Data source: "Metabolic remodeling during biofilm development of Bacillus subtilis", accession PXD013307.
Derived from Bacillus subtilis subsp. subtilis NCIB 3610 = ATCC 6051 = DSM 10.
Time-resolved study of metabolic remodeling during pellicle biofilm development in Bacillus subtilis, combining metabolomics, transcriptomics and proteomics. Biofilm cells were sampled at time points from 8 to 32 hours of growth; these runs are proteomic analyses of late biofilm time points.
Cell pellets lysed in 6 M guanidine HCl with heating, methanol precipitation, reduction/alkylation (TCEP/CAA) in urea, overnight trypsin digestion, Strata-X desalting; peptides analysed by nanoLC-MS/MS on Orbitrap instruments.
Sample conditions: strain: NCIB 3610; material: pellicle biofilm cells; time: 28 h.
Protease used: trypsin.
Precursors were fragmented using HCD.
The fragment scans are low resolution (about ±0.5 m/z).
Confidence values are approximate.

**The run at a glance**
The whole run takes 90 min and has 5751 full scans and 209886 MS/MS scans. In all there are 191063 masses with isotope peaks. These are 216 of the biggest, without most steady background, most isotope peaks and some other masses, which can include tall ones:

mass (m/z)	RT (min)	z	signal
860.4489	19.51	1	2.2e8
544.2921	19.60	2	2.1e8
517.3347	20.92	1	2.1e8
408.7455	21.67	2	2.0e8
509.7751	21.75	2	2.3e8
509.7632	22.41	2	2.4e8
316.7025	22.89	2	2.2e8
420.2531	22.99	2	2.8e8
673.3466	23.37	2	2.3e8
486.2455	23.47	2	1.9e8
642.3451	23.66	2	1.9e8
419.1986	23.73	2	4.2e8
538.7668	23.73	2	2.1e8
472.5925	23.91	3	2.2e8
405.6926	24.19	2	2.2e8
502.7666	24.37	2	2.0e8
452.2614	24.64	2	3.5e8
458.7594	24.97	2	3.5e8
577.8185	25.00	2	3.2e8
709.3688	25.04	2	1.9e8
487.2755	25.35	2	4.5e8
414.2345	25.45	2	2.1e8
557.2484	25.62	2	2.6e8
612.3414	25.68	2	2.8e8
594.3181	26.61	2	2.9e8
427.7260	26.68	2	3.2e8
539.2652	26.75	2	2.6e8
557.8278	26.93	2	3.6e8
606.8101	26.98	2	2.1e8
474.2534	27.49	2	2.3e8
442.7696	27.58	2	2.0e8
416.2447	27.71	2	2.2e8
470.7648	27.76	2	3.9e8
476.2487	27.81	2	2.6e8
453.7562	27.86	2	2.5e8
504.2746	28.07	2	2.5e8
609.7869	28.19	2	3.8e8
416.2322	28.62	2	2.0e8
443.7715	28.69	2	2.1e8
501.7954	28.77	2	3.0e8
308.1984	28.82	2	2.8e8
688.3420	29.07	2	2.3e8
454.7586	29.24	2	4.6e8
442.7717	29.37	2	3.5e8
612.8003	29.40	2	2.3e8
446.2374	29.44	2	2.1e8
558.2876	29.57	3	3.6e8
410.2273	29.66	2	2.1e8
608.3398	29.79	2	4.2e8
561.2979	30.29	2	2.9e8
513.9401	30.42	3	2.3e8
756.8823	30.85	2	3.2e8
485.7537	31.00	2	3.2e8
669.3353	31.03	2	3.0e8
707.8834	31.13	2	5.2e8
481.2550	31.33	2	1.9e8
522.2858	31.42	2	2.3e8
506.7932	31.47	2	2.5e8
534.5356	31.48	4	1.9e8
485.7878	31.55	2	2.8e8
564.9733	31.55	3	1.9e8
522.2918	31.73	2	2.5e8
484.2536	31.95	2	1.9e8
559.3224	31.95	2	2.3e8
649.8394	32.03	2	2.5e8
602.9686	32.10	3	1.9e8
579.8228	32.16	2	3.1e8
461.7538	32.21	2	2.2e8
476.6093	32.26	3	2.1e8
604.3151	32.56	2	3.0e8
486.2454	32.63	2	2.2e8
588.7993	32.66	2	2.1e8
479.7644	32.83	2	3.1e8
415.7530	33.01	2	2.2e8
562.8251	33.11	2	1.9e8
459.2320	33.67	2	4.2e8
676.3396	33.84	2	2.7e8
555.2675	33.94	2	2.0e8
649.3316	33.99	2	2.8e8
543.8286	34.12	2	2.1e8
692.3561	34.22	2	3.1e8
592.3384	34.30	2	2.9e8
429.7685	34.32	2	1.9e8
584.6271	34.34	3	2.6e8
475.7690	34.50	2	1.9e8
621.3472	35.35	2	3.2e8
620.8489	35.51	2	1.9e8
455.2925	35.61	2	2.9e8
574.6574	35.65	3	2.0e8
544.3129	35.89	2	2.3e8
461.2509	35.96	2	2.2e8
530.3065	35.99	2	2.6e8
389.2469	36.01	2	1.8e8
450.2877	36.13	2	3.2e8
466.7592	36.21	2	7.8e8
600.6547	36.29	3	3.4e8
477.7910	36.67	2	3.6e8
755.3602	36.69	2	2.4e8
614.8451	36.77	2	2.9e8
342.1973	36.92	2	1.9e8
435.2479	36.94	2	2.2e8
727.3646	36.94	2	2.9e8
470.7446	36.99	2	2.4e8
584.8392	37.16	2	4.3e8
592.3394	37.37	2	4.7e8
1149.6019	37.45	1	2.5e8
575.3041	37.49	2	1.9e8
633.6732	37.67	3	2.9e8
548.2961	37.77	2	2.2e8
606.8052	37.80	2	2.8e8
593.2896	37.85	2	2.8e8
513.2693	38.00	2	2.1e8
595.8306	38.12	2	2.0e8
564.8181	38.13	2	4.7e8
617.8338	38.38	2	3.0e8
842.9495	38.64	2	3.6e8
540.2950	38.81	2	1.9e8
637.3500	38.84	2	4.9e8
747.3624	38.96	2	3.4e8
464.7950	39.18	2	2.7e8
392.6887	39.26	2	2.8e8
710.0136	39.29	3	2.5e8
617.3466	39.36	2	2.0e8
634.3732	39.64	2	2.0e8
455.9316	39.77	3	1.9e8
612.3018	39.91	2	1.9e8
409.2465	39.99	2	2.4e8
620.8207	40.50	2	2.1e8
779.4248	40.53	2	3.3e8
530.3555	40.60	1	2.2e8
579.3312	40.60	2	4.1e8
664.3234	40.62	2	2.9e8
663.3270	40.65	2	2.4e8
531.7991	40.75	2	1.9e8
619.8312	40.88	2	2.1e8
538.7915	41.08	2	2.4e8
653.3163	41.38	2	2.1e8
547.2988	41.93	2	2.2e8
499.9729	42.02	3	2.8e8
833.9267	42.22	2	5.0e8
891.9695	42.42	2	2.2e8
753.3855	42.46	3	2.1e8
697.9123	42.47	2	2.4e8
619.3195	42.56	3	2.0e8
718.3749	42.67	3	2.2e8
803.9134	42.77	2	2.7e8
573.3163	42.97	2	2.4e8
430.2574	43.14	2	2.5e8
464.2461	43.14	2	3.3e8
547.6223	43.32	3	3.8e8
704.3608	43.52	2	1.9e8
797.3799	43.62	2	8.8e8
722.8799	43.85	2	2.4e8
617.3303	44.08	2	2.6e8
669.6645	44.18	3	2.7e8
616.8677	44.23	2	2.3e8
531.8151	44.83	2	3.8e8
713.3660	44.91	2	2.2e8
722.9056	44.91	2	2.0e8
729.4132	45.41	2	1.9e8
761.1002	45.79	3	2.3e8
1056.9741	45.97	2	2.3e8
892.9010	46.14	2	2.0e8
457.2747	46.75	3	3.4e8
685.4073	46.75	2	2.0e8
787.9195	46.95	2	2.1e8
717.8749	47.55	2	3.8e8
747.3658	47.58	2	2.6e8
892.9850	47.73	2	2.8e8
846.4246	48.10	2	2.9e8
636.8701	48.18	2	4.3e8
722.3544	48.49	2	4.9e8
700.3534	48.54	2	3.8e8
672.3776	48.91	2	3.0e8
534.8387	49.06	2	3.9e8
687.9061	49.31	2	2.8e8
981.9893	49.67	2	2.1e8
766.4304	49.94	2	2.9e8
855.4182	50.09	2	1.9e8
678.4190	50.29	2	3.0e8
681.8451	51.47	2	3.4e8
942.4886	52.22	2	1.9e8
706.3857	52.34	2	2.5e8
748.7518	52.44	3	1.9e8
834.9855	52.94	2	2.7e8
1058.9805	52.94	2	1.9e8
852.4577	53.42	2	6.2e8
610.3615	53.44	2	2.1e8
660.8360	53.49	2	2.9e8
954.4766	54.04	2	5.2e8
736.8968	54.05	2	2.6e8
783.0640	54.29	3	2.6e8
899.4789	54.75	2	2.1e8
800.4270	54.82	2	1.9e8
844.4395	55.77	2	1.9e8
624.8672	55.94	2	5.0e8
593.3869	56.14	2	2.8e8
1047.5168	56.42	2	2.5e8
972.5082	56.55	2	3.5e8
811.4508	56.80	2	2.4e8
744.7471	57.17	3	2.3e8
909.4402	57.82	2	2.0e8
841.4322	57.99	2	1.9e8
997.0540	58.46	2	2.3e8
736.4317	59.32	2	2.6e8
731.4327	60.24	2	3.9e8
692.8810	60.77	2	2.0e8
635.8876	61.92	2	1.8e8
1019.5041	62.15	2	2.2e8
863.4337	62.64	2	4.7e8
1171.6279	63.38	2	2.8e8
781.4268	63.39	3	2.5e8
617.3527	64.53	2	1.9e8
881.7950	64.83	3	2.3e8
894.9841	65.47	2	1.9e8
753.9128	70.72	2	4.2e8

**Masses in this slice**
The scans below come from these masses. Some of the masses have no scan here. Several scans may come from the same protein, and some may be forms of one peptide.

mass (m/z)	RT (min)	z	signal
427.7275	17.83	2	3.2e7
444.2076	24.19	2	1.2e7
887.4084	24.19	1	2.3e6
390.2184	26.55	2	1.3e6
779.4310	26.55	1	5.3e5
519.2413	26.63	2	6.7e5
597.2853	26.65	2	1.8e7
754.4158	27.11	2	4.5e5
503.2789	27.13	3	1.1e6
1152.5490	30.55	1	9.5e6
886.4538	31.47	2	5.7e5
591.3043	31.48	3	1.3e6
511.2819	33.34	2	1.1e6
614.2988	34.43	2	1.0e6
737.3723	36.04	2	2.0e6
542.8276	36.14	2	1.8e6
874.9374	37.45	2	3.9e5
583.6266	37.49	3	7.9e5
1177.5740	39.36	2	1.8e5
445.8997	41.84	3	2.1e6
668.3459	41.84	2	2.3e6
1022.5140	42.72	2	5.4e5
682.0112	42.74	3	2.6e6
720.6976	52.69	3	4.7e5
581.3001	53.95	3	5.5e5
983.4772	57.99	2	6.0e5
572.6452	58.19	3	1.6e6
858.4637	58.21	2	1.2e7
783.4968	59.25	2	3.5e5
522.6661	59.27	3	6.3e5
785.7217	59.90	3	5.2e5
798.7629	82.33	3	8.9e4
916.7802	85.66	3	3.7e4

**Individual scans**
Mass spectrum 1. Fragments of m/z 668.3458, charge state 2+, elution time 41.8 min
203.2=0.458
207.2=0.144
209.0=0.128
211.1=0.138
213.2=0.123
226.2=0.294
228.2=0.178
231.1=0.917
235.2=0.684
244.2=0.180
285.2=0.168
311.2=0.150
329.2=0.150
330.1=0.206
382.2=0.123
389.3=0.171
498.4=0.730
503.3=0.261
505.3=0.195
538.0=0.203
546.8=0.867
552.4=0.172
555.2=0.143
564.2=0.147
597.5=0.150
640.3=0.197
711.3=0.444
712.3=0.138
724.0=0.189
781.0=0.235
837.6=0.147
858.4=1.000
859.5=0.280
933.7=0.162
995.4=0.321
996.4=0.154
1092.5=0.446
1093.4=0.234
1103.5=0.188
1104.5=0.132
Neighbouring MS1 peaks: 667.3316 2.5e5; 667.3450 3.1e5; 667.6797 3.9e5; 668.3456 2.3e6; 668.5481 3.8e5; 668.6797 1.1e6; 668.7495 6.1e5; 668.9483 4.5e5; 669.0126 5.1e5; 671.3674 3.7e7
ID: DKPHFFFLER
Posterior probability: 99%
Annotated peaks: 564.2: y4, 711.3: y5, 858.4: y6, 995.4: y7, 498.4: y7 2+, 1092.5: y8, 546.8: y8 2+, 244.2: b2, 226.2: b2-H2O, 712.3: y5 iso1, 859.5: y6 iso1, 996.4: y7 iso1, 1093.4: y8 iso1

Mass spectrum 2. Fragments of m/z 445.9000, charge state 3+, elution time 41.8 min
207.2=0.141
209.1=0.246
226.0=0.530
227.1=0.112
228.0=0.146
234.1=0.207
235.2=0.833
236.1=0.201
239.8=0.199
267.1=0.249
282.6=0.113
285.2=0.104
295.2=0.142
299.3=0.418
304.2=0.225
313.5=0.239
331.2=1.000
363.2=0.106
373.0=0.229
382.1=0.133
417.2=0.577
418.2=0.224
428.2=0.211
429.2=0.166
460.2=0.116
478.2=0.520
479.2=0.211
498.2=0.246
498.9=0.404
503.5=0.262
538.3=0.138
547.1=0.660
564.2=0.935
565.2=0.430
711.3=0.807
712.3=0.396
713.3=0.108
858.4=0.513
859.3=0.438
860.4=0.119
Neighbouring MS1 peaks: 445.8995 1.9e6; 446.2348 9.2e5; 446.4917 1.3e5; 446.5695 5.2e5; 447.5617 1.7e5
Same neutral mass as scan 1, at another charge and at about the same time. Shared peaks include that scan's y4, y5, y6, y7 2+ and y8 2+.
ID: DKPHFFFLER
Posterior probability: 99%
Annotated peaks: 304.2: y2, 417.2: y3, 564.2: y4, 282.6: y4 2+, 711.3: y5, 858.4: y6, 498.2: y7 2+, 547.1: y8 2+, 478.2: b4, 239.8: b4 2+, 313.5: b5 2+, 209.1: y3 2+ or b5 3+, 460.2: b4-H2O or b7 2+, 418.2: y3 iso1, 479.2: b4 iso1, 565.2: y4 iso1, 712.3: y5 iso1

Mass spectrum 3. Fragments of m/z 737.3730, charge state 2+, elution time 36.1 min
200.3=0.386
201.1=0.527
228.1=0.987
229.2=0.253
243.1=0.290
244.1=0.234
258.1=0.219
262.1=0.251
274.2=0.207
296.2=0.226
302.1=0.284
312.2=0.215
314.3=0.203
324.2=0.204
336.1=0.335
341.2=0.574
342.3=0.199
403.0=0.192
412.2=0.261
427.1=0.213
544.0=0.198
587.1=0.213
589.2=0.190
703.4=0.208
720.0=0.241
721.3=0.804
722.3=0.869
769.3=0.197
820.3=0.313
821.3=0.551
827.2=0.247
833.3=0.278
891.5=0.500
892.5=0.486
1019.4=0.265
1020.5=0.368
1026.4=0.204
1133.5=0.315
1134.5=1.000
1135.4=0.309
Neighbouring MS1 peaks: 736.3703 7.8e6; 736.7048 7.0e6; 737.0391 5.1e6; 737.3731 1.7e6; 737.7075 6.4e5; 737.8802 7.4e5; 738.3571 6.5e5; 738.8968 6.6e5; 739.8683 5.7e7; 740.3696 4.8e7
ID: NLLNQAVGTC[Carbamidomethyl]EVR
Posterior probability: 90%
Annotated peaks: 274.2: y2, 721.3: y6, 820.3: y7, 891.5: y8, 1019.4: y9, 1133.5: y10, 228.1: b2, 341.2: b3, 703.4: y6-H2O, 324.2: b3-NH3

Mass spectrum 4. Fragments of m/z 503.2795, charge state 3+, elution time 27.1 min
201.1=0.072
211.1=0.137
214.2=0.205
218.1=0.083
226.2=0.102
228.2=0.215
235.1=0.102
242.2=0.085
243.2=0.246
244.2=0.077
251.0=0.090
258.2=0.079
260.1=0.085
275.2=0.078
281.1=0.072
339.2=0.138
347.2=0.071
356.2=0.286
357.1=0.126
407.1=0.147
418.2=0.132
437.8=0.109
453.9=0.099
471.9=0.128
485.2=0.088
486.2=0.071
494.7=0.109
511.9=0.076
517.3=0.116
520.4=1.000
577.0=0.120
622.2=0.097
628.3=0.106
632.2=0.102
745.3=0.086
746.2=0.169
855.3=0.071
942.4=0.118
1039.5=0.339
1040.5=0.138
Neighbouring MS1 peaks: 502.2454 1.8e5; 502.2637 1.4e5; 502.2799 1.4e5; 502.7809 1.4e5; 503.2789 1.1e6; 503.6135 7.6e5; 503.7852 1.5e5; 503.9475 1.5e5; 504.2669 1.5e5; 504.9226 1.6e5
ID: LNQIPSNSHVSLAK
Posterior probability: 99%
Annotated peaks: 218.1: y2, 418.2: y4, 517.3: y5, 855.3: y8, 942.4: y9, 471.9: y9 2+, 1039.5: y10, 520.4: y10 2+, 347.2: y10 3+, 577.0: y11 2+, 228.2: b2, 356.2: b3, 235.1: b4 2+, 201.1: y2-NH3, 211.1: b2-NH3, 339.2: b3-NH3, 1040.5: y10 iso1

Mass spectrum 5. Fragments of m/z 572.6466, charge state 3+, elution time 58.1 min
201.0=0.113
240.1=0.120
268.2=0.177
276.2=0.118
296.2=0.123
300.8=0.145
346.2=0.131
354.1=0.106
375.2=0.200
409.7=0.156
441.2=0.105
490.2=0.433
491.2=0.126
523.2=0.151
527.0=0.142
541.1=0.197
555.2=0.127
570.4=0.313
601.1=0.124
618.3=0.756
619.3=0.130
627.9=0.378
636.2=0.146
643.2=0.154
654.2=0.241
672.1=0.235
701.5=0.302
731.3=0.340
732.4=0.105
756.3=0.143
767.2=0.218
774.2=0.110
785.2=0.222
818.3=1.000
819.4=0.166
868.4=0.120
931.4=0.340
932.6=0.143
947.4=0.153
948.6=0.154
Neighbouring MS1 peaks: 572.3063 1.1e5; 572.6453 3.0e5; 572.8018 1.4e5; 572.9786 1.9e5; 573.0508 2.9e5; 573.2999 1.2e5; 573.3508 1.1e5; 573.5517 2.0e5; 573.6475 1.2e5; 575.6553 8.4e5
ID: EGVGDTLLISLQDVTR
Posterior probability: 99%
Annotated peaks: 276.2: y2, 375.2: y3, 490.2: y4, 618.3: y5, 731.3: y6, 818.3: y7, 409.7: y7 2+, 931.4: y8, 523.2: y9 2+, 672.1: b7, 785.2: b8, 570.4: y10-H2O 2+, 756.3: y14-H2O 2+, 654.2: b7-H2O, 491.2: y4 iso1, 619.3: y5 iso1, 732.4: y6 iso1, 819.4: y7 iso1, 932.6: y8 iso1

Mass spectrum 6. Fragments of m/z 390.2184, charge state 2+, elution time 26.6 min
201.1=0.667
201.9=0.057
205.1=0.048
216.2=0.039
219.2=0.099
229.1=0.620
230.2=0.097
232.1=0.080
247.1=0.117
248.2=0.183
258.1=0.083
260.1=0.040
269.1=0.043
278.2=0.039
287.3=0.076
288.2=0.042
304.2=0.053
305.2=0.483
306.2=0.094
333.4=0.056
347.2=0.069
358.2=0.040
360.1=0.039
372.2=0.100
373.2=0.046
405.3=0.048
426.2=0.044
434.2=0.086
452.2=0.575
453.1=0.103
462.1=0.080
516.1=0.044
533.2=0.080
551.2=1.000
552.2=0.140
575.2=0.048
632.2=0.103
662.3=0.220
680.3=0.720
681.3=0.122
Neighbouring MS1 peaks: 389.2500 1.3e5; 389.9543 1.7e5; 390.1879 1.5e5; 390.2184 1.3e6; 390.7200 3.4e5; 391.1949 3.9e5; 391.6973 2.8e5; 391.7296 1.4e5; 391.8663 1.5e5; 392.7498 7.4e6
ID: VEVFGTK
Posterior probability: 99%
Annotated peaks: 248.2: y2, 305.2: y3, 452.2: y4, 551.2: y5, 680.3: y6, 229.1: b2, 434.2: y4-H2O, 533.2: y5-H2O, 662.3: y6-H2O, 201.1: a2, 453.1: y4 iso1, 552.2: y5 iso1, 681.3: y6 iso1

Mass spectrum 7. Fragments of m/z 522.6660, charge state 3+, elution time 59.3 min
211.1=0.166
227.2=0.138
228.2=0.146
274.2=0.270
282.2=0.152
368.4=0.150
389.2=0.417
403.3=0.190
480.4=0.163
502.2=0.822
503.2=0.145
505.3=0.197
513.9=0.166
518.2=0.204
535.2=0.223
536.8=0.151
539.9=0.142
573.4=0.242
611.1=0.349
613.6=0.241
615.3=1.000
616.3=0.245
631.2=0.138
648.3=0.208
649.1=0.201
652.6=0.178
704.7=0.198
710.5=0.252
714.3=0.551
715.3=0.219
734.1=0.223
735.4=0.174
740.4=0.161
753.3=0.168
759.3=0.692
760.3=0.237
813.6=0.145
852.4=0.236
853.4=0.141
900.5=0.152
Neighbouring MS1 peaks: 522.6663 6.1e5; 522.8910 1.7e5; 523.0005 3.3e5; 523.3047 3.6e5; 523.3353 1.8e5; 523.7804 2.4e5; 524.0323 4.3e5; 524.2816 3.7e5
ID: VKLPPMSVVLLTLR
Posterior probability: 99%
Annotated peaks: 389.2: y3, 502.2: y4, 615.3: y5, 714.3: y6, 900.5: y8, 613.6: y11 2+, 734.1: y13 2+, 228.2: b2, 535.2: b5, 753.3: b7, 852.4: b8, 518.2: b5-NH3, 648.3: b6-H2O, 503.2: y4 iso1, 616.3: y5 iso1, 715.3: y6 iso1, 853.4: b8 iso1

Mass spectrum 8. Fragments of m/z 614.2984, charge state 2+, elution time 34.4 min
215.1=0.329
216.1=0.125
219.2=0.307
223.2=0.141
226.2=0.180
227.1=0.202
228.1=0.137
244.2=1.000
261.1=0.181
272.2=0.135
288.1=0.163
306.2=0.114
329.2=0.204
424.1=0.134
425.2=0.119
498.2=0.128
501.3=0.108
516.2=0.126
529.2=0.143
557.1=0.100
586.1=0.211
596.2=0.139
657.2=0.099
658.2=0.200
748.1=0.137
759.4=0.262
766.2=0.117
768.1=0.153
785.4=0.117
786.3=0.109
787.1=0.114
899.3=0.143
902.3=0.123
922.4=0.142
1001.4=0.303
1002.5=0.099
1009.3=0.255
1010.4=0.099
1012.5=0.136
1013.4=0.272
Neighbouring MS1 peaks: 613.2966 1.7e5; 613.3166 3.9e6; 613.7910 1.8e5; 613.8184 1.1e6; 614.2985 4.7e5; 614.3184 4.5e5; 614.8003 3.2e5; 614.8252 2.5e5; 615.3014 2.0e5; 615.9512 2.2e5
ID: AFSYTEGLDPK
Posterior probability: 99%
Annotated peaks: 244.2: y2, 529.2: y5, 658.2: y6, 759.4: y7, 922.4: y8, 1009.3: y9, 219.2: b2, 306.2: b3, 226.2: y2-H2O, 227.1: y2-NH3, 288.1: b3-H2O, 1010.4: y9 iso1

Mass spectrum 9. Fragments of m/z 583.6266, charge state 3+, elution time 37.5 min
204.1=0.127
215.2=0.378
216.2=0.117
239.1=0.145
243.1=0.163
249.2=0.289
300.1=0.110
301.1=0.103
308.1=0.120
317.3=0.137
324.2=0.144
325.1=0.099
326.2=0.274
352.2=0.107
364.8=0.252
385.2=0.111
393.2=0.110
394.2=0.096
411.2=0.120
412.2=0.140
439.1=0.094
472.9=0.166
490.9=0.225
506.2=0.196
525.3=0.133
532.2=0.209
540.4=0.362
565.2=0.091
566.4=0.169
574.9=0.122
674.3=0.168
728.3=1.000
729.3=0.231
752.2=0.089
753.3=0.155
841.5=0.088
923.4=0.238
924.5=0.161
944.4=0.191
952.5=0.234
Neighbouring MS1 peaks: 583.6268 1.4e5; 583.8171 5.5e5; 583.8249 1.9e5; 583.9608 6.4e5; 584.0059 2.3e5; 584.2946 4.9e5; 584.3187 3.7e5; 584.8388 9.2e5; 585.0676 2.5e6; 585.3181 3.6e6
ID: HLAALPAMPNDNLDEK
Posterior probability: 90%
Annotated peaks: 944.4: y8, 472.9: y8 2+, 393.2: b4, 506.2: b5, 674.3: b7, 566.4: b11 2+, 728.3: b14-H2O 2+

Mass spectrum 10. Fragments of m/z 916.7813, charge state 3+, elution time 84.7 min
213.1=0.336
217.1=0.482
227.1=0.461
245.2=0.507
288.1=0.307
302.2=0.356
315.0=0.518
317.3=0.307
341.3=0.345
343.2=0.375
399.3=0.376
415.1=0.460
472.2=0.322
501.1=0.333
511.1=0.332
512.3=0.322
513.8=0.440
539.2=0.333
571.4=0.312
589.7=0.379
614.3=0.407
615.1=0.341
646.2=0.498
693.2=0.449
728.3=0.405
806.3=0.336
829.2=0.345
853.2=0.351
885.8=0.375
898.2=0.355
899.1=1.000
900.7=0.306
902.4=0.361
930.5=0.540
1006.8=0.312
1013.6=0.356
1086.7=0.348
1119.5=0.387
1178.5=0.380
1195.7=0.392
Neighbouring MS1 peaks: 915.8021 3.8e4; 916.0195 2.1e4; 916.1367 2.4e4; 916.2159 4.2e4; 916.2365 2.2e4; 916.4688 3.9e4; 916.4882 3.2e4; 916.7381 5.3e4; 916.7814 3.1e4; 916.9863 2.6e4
ID: unknown

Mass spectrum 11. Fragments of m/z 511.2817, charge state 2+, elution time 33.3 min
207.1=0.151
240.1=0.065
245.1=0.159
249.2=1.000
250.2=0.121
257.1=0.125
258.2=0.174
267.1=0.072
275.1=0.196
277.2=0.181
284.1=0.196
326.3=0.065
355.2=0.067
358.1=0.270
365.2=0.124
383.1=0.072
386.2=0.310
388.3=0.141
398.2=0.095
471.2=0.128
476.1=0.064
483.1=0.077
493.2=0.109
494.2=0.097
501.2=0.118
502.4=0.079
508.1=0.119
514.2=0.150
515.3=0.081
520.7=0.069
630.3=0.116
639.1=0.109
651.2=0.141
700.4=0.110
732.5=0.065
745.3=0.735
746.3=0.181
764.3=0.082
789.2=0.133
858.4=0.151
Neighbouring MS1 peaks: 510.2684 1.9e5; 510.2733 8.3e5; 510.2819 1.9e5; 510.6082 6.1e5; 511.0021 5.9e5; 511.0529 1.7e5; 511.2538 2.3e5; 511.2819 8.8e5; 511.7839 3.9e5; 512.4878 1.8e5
ID: YIDELIQK
Posterior probability: 99%
Annotated peaks: 275.1: y2, 388.3: y3, 501.2: y4, 630.3: y5, 745.3: y6, 858.4: y7, 277.2: b2, 257.1: y2-H2O, 258.2: y2-NH3, 249.2: a2, 746.3: y6 iso1

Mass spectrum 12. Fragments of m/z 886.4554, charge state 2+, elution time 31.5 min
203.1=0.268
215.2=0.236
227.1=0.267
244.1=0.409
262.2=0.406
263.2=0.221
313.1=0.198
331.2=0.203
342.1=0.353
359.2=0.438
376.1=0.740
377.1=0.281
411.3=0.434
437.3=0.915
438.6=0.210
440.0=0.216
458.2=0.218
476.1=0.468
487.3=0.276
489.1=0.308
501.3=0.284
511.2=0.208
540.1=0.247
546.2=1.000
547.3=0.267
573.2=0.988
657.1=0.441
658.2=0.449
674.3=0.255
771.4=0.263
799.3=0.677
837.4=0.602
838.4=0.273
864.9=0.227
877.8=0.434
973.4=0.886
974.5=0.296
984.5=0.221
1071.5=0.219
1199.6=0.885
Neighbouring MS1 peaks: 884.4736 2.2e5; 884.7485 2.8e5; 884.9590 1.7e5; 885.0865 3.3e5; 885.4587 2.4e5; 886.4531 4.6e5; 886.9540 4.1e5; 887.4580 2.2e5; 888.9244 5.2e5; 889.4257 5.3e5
ID: ITSRDPEPPNIDYVR
Posterior probability: 90%
Annotated peaks: 437.3: y3, 438.6: y7 2+, 973.4: y8, 487.3: y8 2+, 1199.6: y10, 658.2: y11 2+, 215.2: b2, 458.2: b4, 573.2: b5, 799.3: b7, 440.0: b4-H2O or b8-H2O 2+, 877.8: precursor-H2O 2+, 974.5: y8 iso1

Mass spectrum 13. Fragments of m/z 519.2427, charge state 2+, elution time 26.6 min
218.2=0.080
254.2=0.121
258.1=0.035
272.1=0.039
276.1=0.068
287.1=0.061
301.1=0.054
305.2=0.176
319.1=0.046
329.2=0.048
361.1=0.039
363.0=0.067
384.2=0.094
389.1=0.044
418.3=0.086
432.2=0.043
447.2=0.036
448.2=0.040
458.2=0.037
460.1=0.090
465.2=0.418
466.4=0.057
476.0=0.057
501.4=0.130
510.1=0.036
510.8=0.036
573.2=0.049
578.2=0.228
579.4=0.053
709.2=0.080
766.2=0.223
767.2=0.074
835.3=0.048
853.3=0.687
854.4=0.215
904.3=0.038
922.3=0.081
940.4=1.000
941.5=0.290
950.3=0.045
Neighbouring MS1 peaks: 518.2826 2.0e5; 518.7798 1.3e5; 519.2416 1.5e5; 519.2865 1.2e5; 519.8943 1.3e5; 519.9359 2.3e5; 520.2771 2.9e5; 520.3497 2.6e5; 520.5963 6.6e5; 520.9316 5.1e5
ID: PSSGMIC[Carbamidomethyl]SAK
Posterior probability: 99%
Annotated peaks: 218.2: y2, 305.2: y3, 465.2: y4, 578.2: y5, 709.2: y6, 766.2: y7, 853.3: y8, 940.4: y9, 272.1: b3, 329.2: b4, 460.1: b5, 573.2: b6, 287.1: y3-H2O, 447.2: y4-H2O, 448.2: y4-NH3, 835.3: y8-H2O, 418.3: y8-H2O 2+, 922.3: y9-H2O, 254.2: b3-H2O, 301.1: a4, 432.2: a5, 510.1: precursor-H2O 2+, 579.4: y5 iso1, 767.2: y7 iso1, 854.4: y8 iso1, 941.5: y9 iso1

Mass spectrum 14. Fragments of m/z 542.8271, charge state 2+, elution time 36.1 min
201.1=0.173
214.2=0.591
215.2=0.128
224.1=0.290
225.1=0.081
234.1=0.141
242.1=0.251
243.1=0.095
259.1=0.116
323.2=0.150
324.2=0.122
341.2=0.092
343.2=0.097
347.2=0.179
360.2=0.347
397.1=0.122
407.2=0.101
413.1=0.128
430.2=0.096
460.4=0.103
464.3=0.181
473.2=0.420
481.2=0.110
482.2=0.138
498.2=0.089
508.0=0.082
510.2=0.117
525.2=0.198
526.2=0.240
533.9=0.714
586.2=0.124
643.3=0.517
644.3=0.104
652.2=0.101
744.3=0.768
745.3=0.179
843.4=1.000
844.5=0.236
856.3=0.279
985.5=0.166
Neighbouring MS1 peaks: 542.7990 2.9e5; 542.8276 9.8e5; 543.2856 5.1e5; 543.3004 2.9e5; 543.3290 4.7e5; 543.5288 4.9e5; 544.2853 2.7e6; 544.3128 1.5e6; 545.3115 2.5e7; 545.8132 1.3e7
ID: QIVTGIIGAGR
Posterior probability: 99%
Annotated peaks: 360.2: y4, 473.2: y5, 586.2: y6, 643.3: y7, 744.3: y8, 843.4: y9, 242.1: b2, 341.2: b3, 343.2: y4-NH3, 224.1: b2-H2O, 323.2: b3-H2O, 481.2: b5-H2O, 482.2: b5-NH3, 214.2: a2, 533.9: precursor-H2O 2+, 644.3: y7 iso1, 745.3: y8 iso1, 844.5: y9 iso1

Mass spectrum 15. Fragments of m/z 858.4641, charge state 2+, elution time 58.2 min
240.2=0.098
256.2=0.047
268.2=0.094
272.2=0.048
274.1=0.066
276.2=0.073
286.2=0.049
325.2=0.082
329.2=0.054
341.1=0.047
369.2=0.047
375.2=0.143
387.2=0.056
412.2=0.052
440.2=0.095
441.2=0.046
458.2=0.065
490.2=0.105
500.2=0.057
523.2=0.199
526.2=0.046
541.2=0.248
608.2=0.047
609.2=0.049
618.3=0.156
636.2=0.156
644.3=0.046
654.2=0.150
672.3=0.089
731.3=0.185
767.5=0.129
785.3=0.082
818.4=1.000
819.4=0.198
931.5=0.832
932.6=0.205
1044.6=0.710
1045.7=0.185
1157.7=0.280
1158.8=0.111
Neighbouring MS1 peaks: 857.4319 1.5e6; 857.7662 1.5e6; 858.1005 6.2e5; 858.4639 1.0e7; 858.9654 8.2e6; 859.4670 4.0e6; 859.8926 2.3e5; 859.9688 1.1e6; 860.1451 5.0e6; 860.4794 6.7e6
The same neutral mass as scan 5, at another charge and at about the same time. Shared peaks include that scan's b8, y2, y3, y4, y5, y6, y7 and y8.
ID: EGVGDTLLISLQDVTR
Posterior probability: 99%
Annotated peaks: 276.2: y2, 375.2: y3, 490.2: y4, 618.3: y5, 731.3: y6, 818.4: y7, 931.5: y8, 1044.6: y9, 1157.7: y10, 286.2: b3, 458.2: b5, 672.3: b7, 785.3: b8, 268.2: b3-H2O, 325.2: b4-H2O, 440.2: b5-H2O, 541.2: b6-H2O, 654.2: b7-H2O, 644.3: a7, 819.4: y7 iso1, 932.6: y8 iso1, 1045.7: y9 iso1, 1158.8: y10 iso1

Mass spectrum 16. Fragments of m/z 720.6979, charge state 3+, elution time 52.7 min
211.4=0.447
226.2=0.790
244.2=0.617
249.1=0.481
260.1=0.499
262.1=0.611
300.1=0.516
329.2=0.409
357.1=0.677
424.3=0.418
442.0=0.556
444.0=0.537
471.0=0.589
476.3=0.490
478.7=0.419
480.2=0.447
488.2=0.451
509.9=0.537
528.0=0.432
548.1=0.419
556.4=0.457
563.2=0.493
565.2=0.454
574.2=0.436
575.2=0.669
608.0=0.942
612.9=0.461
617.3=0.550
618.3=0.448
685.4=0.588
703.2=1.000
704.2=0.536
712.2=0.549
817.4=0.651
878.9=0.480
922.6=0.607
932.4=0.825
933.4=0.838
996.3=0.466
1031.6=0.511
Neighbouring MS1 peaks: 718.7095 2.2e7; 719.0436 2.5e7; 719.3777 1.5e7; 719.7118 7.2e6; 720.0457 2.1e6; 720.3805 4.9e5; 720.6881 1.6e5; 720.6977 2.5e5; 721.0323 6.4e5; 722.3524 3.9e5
ID: GNQVNHFGFQVDSLEEVLK
Posterior probability: 90%
Annotated peaks: 260.1: y2, 488.2: y4, 617.3: y5, 817.4: y7, 932.4: y8, 1031.6: y9, 300.1: b3, 565.2: b10 2+

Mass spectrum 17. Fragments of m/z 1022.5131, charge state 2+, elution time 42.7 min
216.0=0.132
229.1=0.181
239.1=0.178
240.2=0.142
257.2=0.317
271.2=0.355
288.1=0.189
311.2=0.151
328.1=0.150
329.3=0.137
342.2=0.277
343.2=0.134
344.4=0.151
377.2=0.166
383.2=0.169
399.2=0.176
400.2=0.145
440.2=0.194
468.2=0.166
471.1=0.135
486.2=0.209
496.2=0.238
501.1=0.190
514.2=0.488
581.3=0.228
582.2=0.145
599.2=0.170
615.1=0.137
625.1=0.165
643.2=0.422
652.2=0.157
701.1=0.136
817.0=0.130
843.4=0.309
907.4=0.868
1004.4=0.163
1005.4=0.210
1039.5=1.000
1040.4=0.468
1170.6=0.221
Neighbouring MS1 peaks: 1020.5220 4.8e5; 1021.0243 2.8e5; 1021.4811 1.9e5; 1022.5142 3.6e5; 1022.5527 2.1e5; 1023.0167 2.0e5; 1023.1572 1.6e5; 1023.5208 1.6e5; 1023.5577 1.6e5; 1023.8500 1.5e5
ID: AAQQSLAFGMPVSIEHTEK
Posterior probability: 99%
Annotated peaks: 377.2: y3, 514.2: y4, 643.2: y5, 843.4: y7, 1039.5: y9, 1170.6: y10, 271.2: b3, 399.2: b4, 486.2: b5, 599.2: b6, 1005.4: b10, 496.2: y4-H2O, 468.2: b5-H2O, 581.3: b6-H2O, 652.2: b7-H2O, 1040.4: y9 iso1

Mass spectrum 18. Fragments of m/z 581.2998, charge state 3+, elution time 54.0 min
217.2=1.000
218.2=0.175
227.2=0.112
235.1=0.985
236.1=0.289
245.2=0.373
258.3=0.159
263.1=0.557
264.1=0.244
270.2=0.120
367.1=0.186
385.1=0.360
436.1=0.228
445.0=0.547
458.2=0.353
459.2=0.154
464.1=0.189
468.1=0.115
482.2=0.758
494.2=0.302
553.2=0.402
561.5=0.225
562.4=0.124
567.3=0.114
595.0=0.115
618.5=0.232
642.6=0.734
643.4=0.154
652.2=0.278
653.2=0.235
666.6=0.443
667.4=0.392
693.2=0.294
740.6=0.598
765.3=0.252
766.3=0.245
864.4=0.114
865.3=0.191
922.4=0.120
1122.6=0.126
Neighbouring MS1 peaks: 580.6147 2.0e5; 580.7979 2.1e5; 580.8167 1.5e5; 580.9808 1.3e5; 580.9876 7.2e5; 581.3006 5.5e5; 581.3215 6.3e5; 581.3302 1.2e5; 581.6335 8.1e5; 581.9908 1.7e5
ID: MLLTPTYHVFNMFK
Posterior probability: 90%
Annotated peaks: 270.2: y4 2+, 922.4: y7, 642.6: y10 2+, 693.2: y11 2+, 245.2: b2, 227.2: b2-H2O, 217.2: a2

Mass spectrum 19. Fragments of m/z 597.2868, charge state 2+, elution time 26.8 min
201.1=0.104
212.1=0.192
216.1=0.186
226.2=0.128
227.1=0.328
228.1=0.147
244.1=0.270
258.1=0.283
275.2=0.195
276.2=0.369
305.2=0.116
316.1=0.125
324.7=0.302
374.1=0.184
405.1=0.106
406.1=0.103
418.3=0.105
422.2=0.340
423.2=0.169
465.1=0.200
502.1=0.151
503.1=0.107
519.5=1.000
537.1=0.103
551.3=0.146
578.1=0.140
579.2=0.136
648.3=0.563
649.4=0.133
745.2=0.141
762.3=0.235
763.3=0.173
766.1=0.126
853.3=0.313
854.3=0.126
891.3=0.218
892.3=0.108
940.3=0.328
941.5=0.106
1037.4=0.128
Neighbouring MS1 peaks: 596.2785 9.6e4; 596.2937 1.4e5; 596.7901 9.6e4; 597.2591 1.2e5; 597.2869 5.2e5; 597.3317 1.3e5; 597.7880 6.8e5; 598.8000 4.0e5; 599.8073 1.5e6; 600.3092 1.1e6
Against scan 13, this peptide measures about 156.09 Da heavier. The two peak together, so the shorter may have broken off the longer in the ion source. Recurring here: scan 13's y3, y4, y5, y7, y8 and y9.
ID: GVPSSGMIC[Carbamidomethyl]SAK
Posterior probability: 99%
Annotated peaks: 305.2: y3, 465.1: y4, 578.1: y5, 766.1: y7, 853.3: y8, 940.3: y9, 1037.4: y10, 519.5: y10 2+, 201.1: y2-NH3, 226.2: a3, 854.3: y8 iso1, 941.5: y9 iso1

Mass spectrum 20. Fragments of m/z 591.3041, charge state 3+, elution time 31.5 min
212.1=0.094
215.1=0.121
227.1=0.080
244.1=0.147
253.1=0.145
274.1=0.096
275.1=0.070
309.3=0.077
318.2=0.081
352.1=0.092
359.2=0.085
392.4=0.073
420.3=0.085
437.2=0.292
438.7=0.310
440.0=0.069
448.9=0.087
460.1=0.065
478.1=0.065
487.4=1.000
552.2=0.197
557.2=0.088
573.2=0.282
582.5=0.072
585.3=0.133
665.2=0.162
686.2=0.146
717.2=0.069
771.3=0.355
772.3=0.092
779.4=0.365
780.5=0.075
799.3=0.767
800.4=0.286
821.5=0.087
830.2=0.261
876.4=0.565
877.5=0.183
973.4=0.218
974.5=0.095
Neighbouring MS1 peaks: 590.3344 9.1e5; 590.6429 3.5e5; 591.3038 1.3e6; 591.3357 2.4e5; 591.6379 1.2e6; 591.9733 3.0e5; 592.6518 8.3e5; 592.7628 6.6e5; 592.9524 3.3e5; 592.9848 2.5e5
Same neutral mass as scan 12, in a different charge state and at about the same time. The peaks in common include scan 12's b2, b5, y3, y7 2+, y8 and y8 2+.
ID: ITSRDPEPPNIDYVR
Posterior probability: 99%
Annotated peaks: 274.1: y2, 437.2: y3, 552.2: y4, 665.2: y5, 876.4: y7, 438.7: y7 2+, 973.4: y8, 487.4: y8 2+, 830.2: y14 2+, 215.1: b2, 573.2: b5, 448.9: b8 2+, 478.1: y8-H2O 2+, 779.4: y13 2+ or y6, 799.3: b7 or b14 2+, 585.3: precursor-H2O 3+, 877.5: y7 iso1, 974.5: y8 iso1

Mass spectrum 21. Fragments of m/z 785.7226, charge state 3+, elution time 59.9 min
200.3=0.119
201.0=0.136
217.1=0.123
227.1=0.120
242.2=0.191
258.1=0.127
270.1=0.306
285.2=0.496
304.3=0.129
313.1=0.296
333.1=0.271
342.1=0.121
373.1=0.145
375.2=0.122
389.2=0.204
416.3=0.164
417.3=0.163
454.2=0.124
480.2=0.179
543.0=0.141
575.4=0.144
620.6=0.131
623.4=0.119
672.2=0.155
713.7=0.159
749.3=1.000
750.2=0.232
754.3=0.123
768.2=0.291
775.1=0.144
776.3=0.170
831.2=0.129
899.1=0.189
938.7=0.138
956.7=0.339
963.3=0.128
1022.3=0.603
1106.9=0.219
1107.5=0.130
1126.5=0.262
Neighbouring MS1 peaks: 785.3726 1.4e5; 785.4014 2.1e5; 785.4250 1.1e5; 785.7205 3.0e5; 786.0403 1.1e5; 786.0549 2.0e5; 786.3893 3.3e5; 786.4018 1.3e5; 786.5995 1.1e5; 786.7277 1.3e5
ID: AAGLMDGLSLHYYTIPGDFWK
Posterior probability: 99%
Annotated peaks: 333.1: y2, 480.2: y3, 749.3: y6, 375.2: y6 2+, 963.3: y8, 1126.5: y9, 713.7: y11 2+, 543.0: y13 3+, 899.1: y15 2+, 956.7: y16 2+, 1022.3: y17 2+, 1106.9: y19 2+, 313.1: b4, 938.7: b18 2+, 285.2: a4, 750.2: y6 iso1

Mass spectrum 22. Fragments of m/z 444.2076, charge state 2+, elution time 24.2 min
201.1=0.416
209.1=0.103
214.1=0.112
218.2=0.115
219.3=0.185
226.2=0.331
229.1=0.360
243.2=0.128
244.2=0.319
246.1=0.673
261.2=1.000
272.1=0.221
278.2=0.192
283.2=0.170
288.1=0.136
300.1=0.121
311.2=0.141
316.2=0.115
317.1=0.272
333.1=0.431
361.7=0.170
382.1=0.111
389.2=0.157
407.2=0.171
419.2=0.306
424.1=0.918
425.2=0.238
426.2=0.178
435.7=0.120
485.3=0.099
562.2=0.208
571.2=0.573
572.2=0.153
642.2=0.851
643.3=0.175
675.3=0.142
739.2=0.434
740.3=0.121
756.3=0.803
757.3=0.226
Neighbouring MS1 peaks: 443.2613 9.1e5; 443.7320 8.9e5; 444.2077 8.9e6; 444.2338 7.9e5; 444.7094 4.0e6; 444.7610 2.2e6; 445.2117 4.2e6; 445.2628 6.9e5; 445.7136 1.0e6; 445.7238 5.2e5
ID: MNAFYNK
Posterior probability: 99%
Annotated peaks: 261.2: y2, 424.1: y3, 571.2: y4, 642.2: y5, 756.3: y6, 246.1: b2, 317.1: b3, 407.2: y3-NH3, 300.1: b3-NH3, 218.2: a2, 425.2: y3 iso1, 572.2: y4 iso1, 643.3: y5 iso1, 757.3: y6 iso1

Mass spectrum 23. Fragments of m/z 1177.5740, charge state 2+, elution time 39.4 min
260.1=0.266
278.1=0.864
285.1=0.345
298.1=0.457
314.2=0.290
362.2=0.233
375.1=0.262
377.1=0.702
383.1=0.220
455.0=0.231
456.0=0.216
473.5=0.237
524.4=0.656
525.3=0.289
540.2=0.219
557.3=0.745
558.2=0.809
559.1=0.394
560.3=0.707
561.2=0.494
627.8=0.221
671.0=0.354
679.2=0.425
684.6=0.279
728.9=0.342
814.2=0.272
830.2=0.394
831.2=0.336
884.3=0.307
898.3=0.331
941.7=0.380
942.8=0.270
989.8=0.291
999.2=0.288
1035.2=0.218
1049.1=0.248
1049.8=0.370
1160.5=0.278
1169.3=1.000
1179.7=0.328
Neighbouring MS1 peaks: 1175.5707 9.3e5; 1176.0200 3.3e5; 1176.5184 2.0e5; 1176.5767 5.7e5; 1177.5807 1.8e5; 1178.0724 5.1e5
ID: GSAAADNSRPTTVEVSTADFVMK
Posterior probability: 90%
Annotated peaks: 278.1: y2, 377.1: y3, 524.4: y4, 898.3: y8, 884.3: y16 2+, 941.7: y17 2+, 999.2: y18 2+, 830.2: b9, 728.9: b15 2+, 260.1: y2-H2O, 455.0: b6-H2O, 1169.3: precursor-NH3 2+, 525.3: y4 iso1

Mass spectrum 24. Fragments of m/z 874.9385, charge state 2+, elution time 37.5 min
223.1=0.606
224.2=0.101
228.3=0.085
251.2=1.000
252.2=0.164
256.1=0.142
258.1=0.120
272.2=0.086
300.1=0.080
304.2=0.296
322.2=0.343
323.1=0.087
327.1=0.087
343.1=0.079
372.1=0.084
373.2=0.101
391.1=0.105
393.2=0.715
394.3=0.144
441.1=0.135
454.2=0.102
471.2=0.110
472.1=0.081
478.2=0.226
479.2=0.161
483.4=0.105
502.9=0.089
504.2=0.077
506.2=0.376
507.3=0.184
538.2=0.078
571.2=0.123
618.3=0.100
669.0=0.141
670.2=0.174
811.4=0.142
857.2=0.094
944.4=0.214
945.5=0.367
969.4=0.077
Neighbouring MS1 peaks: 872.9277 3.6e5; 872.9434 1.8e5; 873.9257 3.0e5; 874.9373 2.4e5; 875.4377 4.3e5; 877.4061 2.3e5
The same neutral mass as scan 9, at another charge and at about the same time. Shared peaks include that scan's b4, b5 and y8.
ID: HLAALPAMPNDNLDEK
Posterior probability: 99%
Annotated peaks: 391.1: y3, 504.2: y4, 618.3: y5, 944.4: y8, 538.2: y9 2+, 251.2: b2, 322.2: b3, 393.2: b4, 506.2: b5, 258.1: y2-H2O, 304.2: b3-H2O, 223.1: a2, 478.2: a5, 394.3: b4 iso1

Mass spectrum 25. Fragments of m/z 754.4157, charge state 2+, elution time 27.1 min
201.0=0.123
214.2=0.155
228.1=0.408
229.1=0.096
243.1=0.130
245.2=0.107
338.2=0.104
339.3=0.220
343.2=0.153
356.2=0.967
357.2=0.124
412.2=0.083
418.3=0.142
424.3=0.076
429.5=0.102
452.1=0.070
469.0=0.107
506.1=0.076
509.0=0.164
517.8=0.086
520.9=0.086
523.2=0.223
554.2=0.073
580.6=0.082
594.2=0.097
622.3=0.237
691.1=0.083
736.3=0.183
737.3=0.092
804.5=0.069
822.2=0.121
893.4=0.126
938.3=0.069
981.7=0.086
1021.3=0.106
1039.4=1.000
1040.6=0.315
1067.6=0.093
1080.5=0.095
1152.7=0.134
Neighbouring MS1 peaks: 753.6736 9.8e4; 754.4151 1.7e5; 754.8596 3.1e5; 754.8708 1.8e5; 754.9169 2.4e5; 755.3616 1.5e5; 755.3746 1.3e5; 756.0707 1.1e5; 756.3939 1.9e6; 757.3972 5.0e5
Same neutral mass as scan 4, at another charge and at about the same time. Recurring here: that scan's b2, b3, y4 and y10.
ID: LNQIPSNSHVSLAK
Posterior probability: 90%
Annotated peaks: 418.3: y4, 1039.4: y10, 1152.7: y11, 228.1: b2, 356.2: b3, 201.0: y2-NH3, 338.2: b3-H2O, 339.3: b3-NH3, 452.1: b4-NH3, 357.2: b3 iso1, 1040.6: y10 iso1

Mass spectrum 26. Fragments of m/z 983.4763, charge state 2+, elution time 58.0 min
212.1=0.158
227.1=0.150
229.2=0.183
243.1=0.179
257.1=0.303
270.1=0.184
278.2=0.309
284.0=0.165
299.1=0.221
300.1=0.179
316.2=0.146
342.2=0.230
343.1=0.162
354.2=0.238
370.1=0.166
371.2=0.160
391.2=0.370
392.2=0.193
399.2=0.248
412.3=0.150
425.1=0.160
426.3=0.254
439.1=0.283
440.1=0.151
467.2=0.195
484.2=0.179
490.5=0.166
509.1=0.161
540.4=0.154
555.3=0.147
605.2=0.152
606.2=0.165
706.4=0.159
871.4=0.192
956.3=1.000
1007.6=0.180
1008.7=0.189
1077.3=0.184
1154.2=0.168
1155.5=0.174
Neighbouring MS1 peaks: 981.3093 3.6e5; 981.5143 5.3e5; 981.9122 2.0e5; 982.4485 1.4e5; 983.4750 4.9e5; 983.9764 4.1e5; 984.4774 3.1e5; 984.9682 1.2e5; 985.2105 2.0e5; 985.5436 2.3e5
ID: IAGGANVDDFNWTDVLMK
Posterior probability: 90%
Annotated peaks: 278.2: y2, 391.2: y3, 490.5: y4, 605.2: y5, 706.4: y6, 299.1: b4, 370.1: b5, 484.2: b6, 467.2: b6-NH3, 342.2: a5, 555.3: a7

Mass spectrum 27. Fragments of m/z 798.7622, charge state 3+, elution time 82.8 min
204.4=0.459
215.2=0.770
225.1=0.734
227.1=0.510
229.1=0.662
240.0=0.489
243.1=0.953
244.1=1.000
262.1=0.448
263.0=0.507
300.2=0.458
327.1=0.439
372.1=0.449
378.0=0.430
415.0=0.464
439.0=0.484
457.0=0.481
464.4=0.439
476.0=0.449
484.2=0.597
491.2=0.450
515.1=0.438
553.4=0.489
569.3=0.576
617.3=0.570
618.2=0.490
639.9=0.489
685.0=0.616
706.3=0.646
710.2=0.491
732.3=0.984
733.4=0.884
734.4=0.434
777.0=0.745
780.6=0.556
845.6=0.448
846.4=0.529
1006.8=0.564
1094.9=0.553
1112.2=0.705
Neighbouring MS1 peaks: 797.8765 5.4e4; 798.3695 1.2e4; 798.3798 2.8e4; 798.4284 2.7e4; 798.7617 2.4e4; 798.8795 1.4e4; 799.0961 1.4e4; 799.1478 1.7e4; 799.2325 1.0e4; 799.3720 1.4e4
ID: unidentified

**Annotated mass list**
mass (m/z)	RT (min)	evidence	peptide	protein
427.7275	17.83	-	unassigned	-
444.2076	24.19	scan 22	MNAFYNK	ytpR
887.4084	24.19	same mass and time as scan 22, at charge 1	MNAFYNK	ytpR
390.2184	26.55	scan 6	VEVFGTK	yrbE
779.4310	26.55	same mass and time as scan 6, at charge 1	VEVFGTK	yrbE
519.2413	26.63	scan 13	PSSGMIC[Carbamidomethyl]SAK	ytpR
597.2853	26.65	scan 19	GVPSSGMIC[Carbamidomethyl]SAK	ytpR
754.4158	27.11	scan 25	LNQIPSNSHVSLAK	efeB
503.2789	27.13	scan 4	LNQIPSNSHVSLAK	efeB
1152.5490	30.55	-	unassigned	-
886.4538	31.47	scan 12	ITSRDPEPPNIDYVR	yrbE
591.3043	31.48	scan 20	ITSRDPEPPNIDYVR	yrbE
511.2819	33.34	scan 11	YIDELIQK	abf2
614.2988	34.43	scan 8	AFSYTEGLDPK	efeB
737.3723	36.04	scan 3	NLLNQAVGTC[Carbamidomethyl]EVR	efeB
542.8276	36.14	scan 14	QIVTGIIGAGR	yrbE
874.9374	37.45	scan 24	HLAALPAMPNDNLDEK	efeB
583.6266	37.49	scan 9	HLAALPAMPNDNLDEK	efeB
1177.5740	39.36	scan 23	GSAAADNSRPTTVEVSTADFVMK	yrbE
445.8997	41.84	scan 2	DKPHFFFLER	yrbE
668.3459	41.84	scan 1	DKPHFFFLER	yrbE
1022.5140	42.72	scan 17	AAQQSLAFGMPVSIEHTEK	yrbE
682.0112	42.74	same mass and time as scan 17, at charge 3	AAQQSLAFGMPVSIEHTEK	yrbE
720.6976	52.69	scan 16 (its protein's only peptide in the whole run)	GNQVNHFGFQVDSLEEVLK	yqcK (rests on one peptide)
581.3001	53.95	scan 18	MLLTPTYHVFNMFK	abf2
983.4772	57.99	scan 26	IAGGANVDDFNWTDVLMK	abf2
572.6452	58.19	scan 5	EGVGDTLLISLQDVTR	ytpR
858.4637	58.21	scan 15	EGVGDTLLISLQDVTR	ytpR
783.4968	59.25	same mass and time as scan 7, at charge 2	VKLPPMSVVLLTLR	abf2
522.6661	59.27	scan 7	VKLPPMSVVLLTLR	abf2
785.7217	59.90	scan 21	AAGLMDGLSLHYYTIPGDFWK	abf2
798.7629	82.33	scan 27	unassigned	-
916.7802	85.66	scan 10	unassigned	-

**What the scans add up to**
- Scans 1, 2, 6, 12, 14, 17, 20 and 23: 6 peptides of Uncharacterized oxidoreductase YrbE (yrbE, O05389). These scans cover residues 4-14, 152-166, 243-282 and 320-338 of its 341 residues.
- Scans 3, 4, 8, 9, 24 and 25: 4 peptides of Deferrochelatase (efeB, P39597). These scans cover residues 165-180, 204-216, 318-331 and 341-351 of its 416 residues.
- Scans 5, 13, 15, 19 and 22: 4 peptides of Putative tRNA-binding protein YtpR (ytpR, O34943). These scans cover residues 1-23 and 162-173 of its 201 residues.
- Scans 7, 11, 18, 21 and 26: 5 peptides of Intracellular exo-alpha-L-arabinofuranosidase 2 (abf2, P94552). These scans cover residues 207-224, 226-246, 268-275, 360-373 and 479-492 of its 495 residues.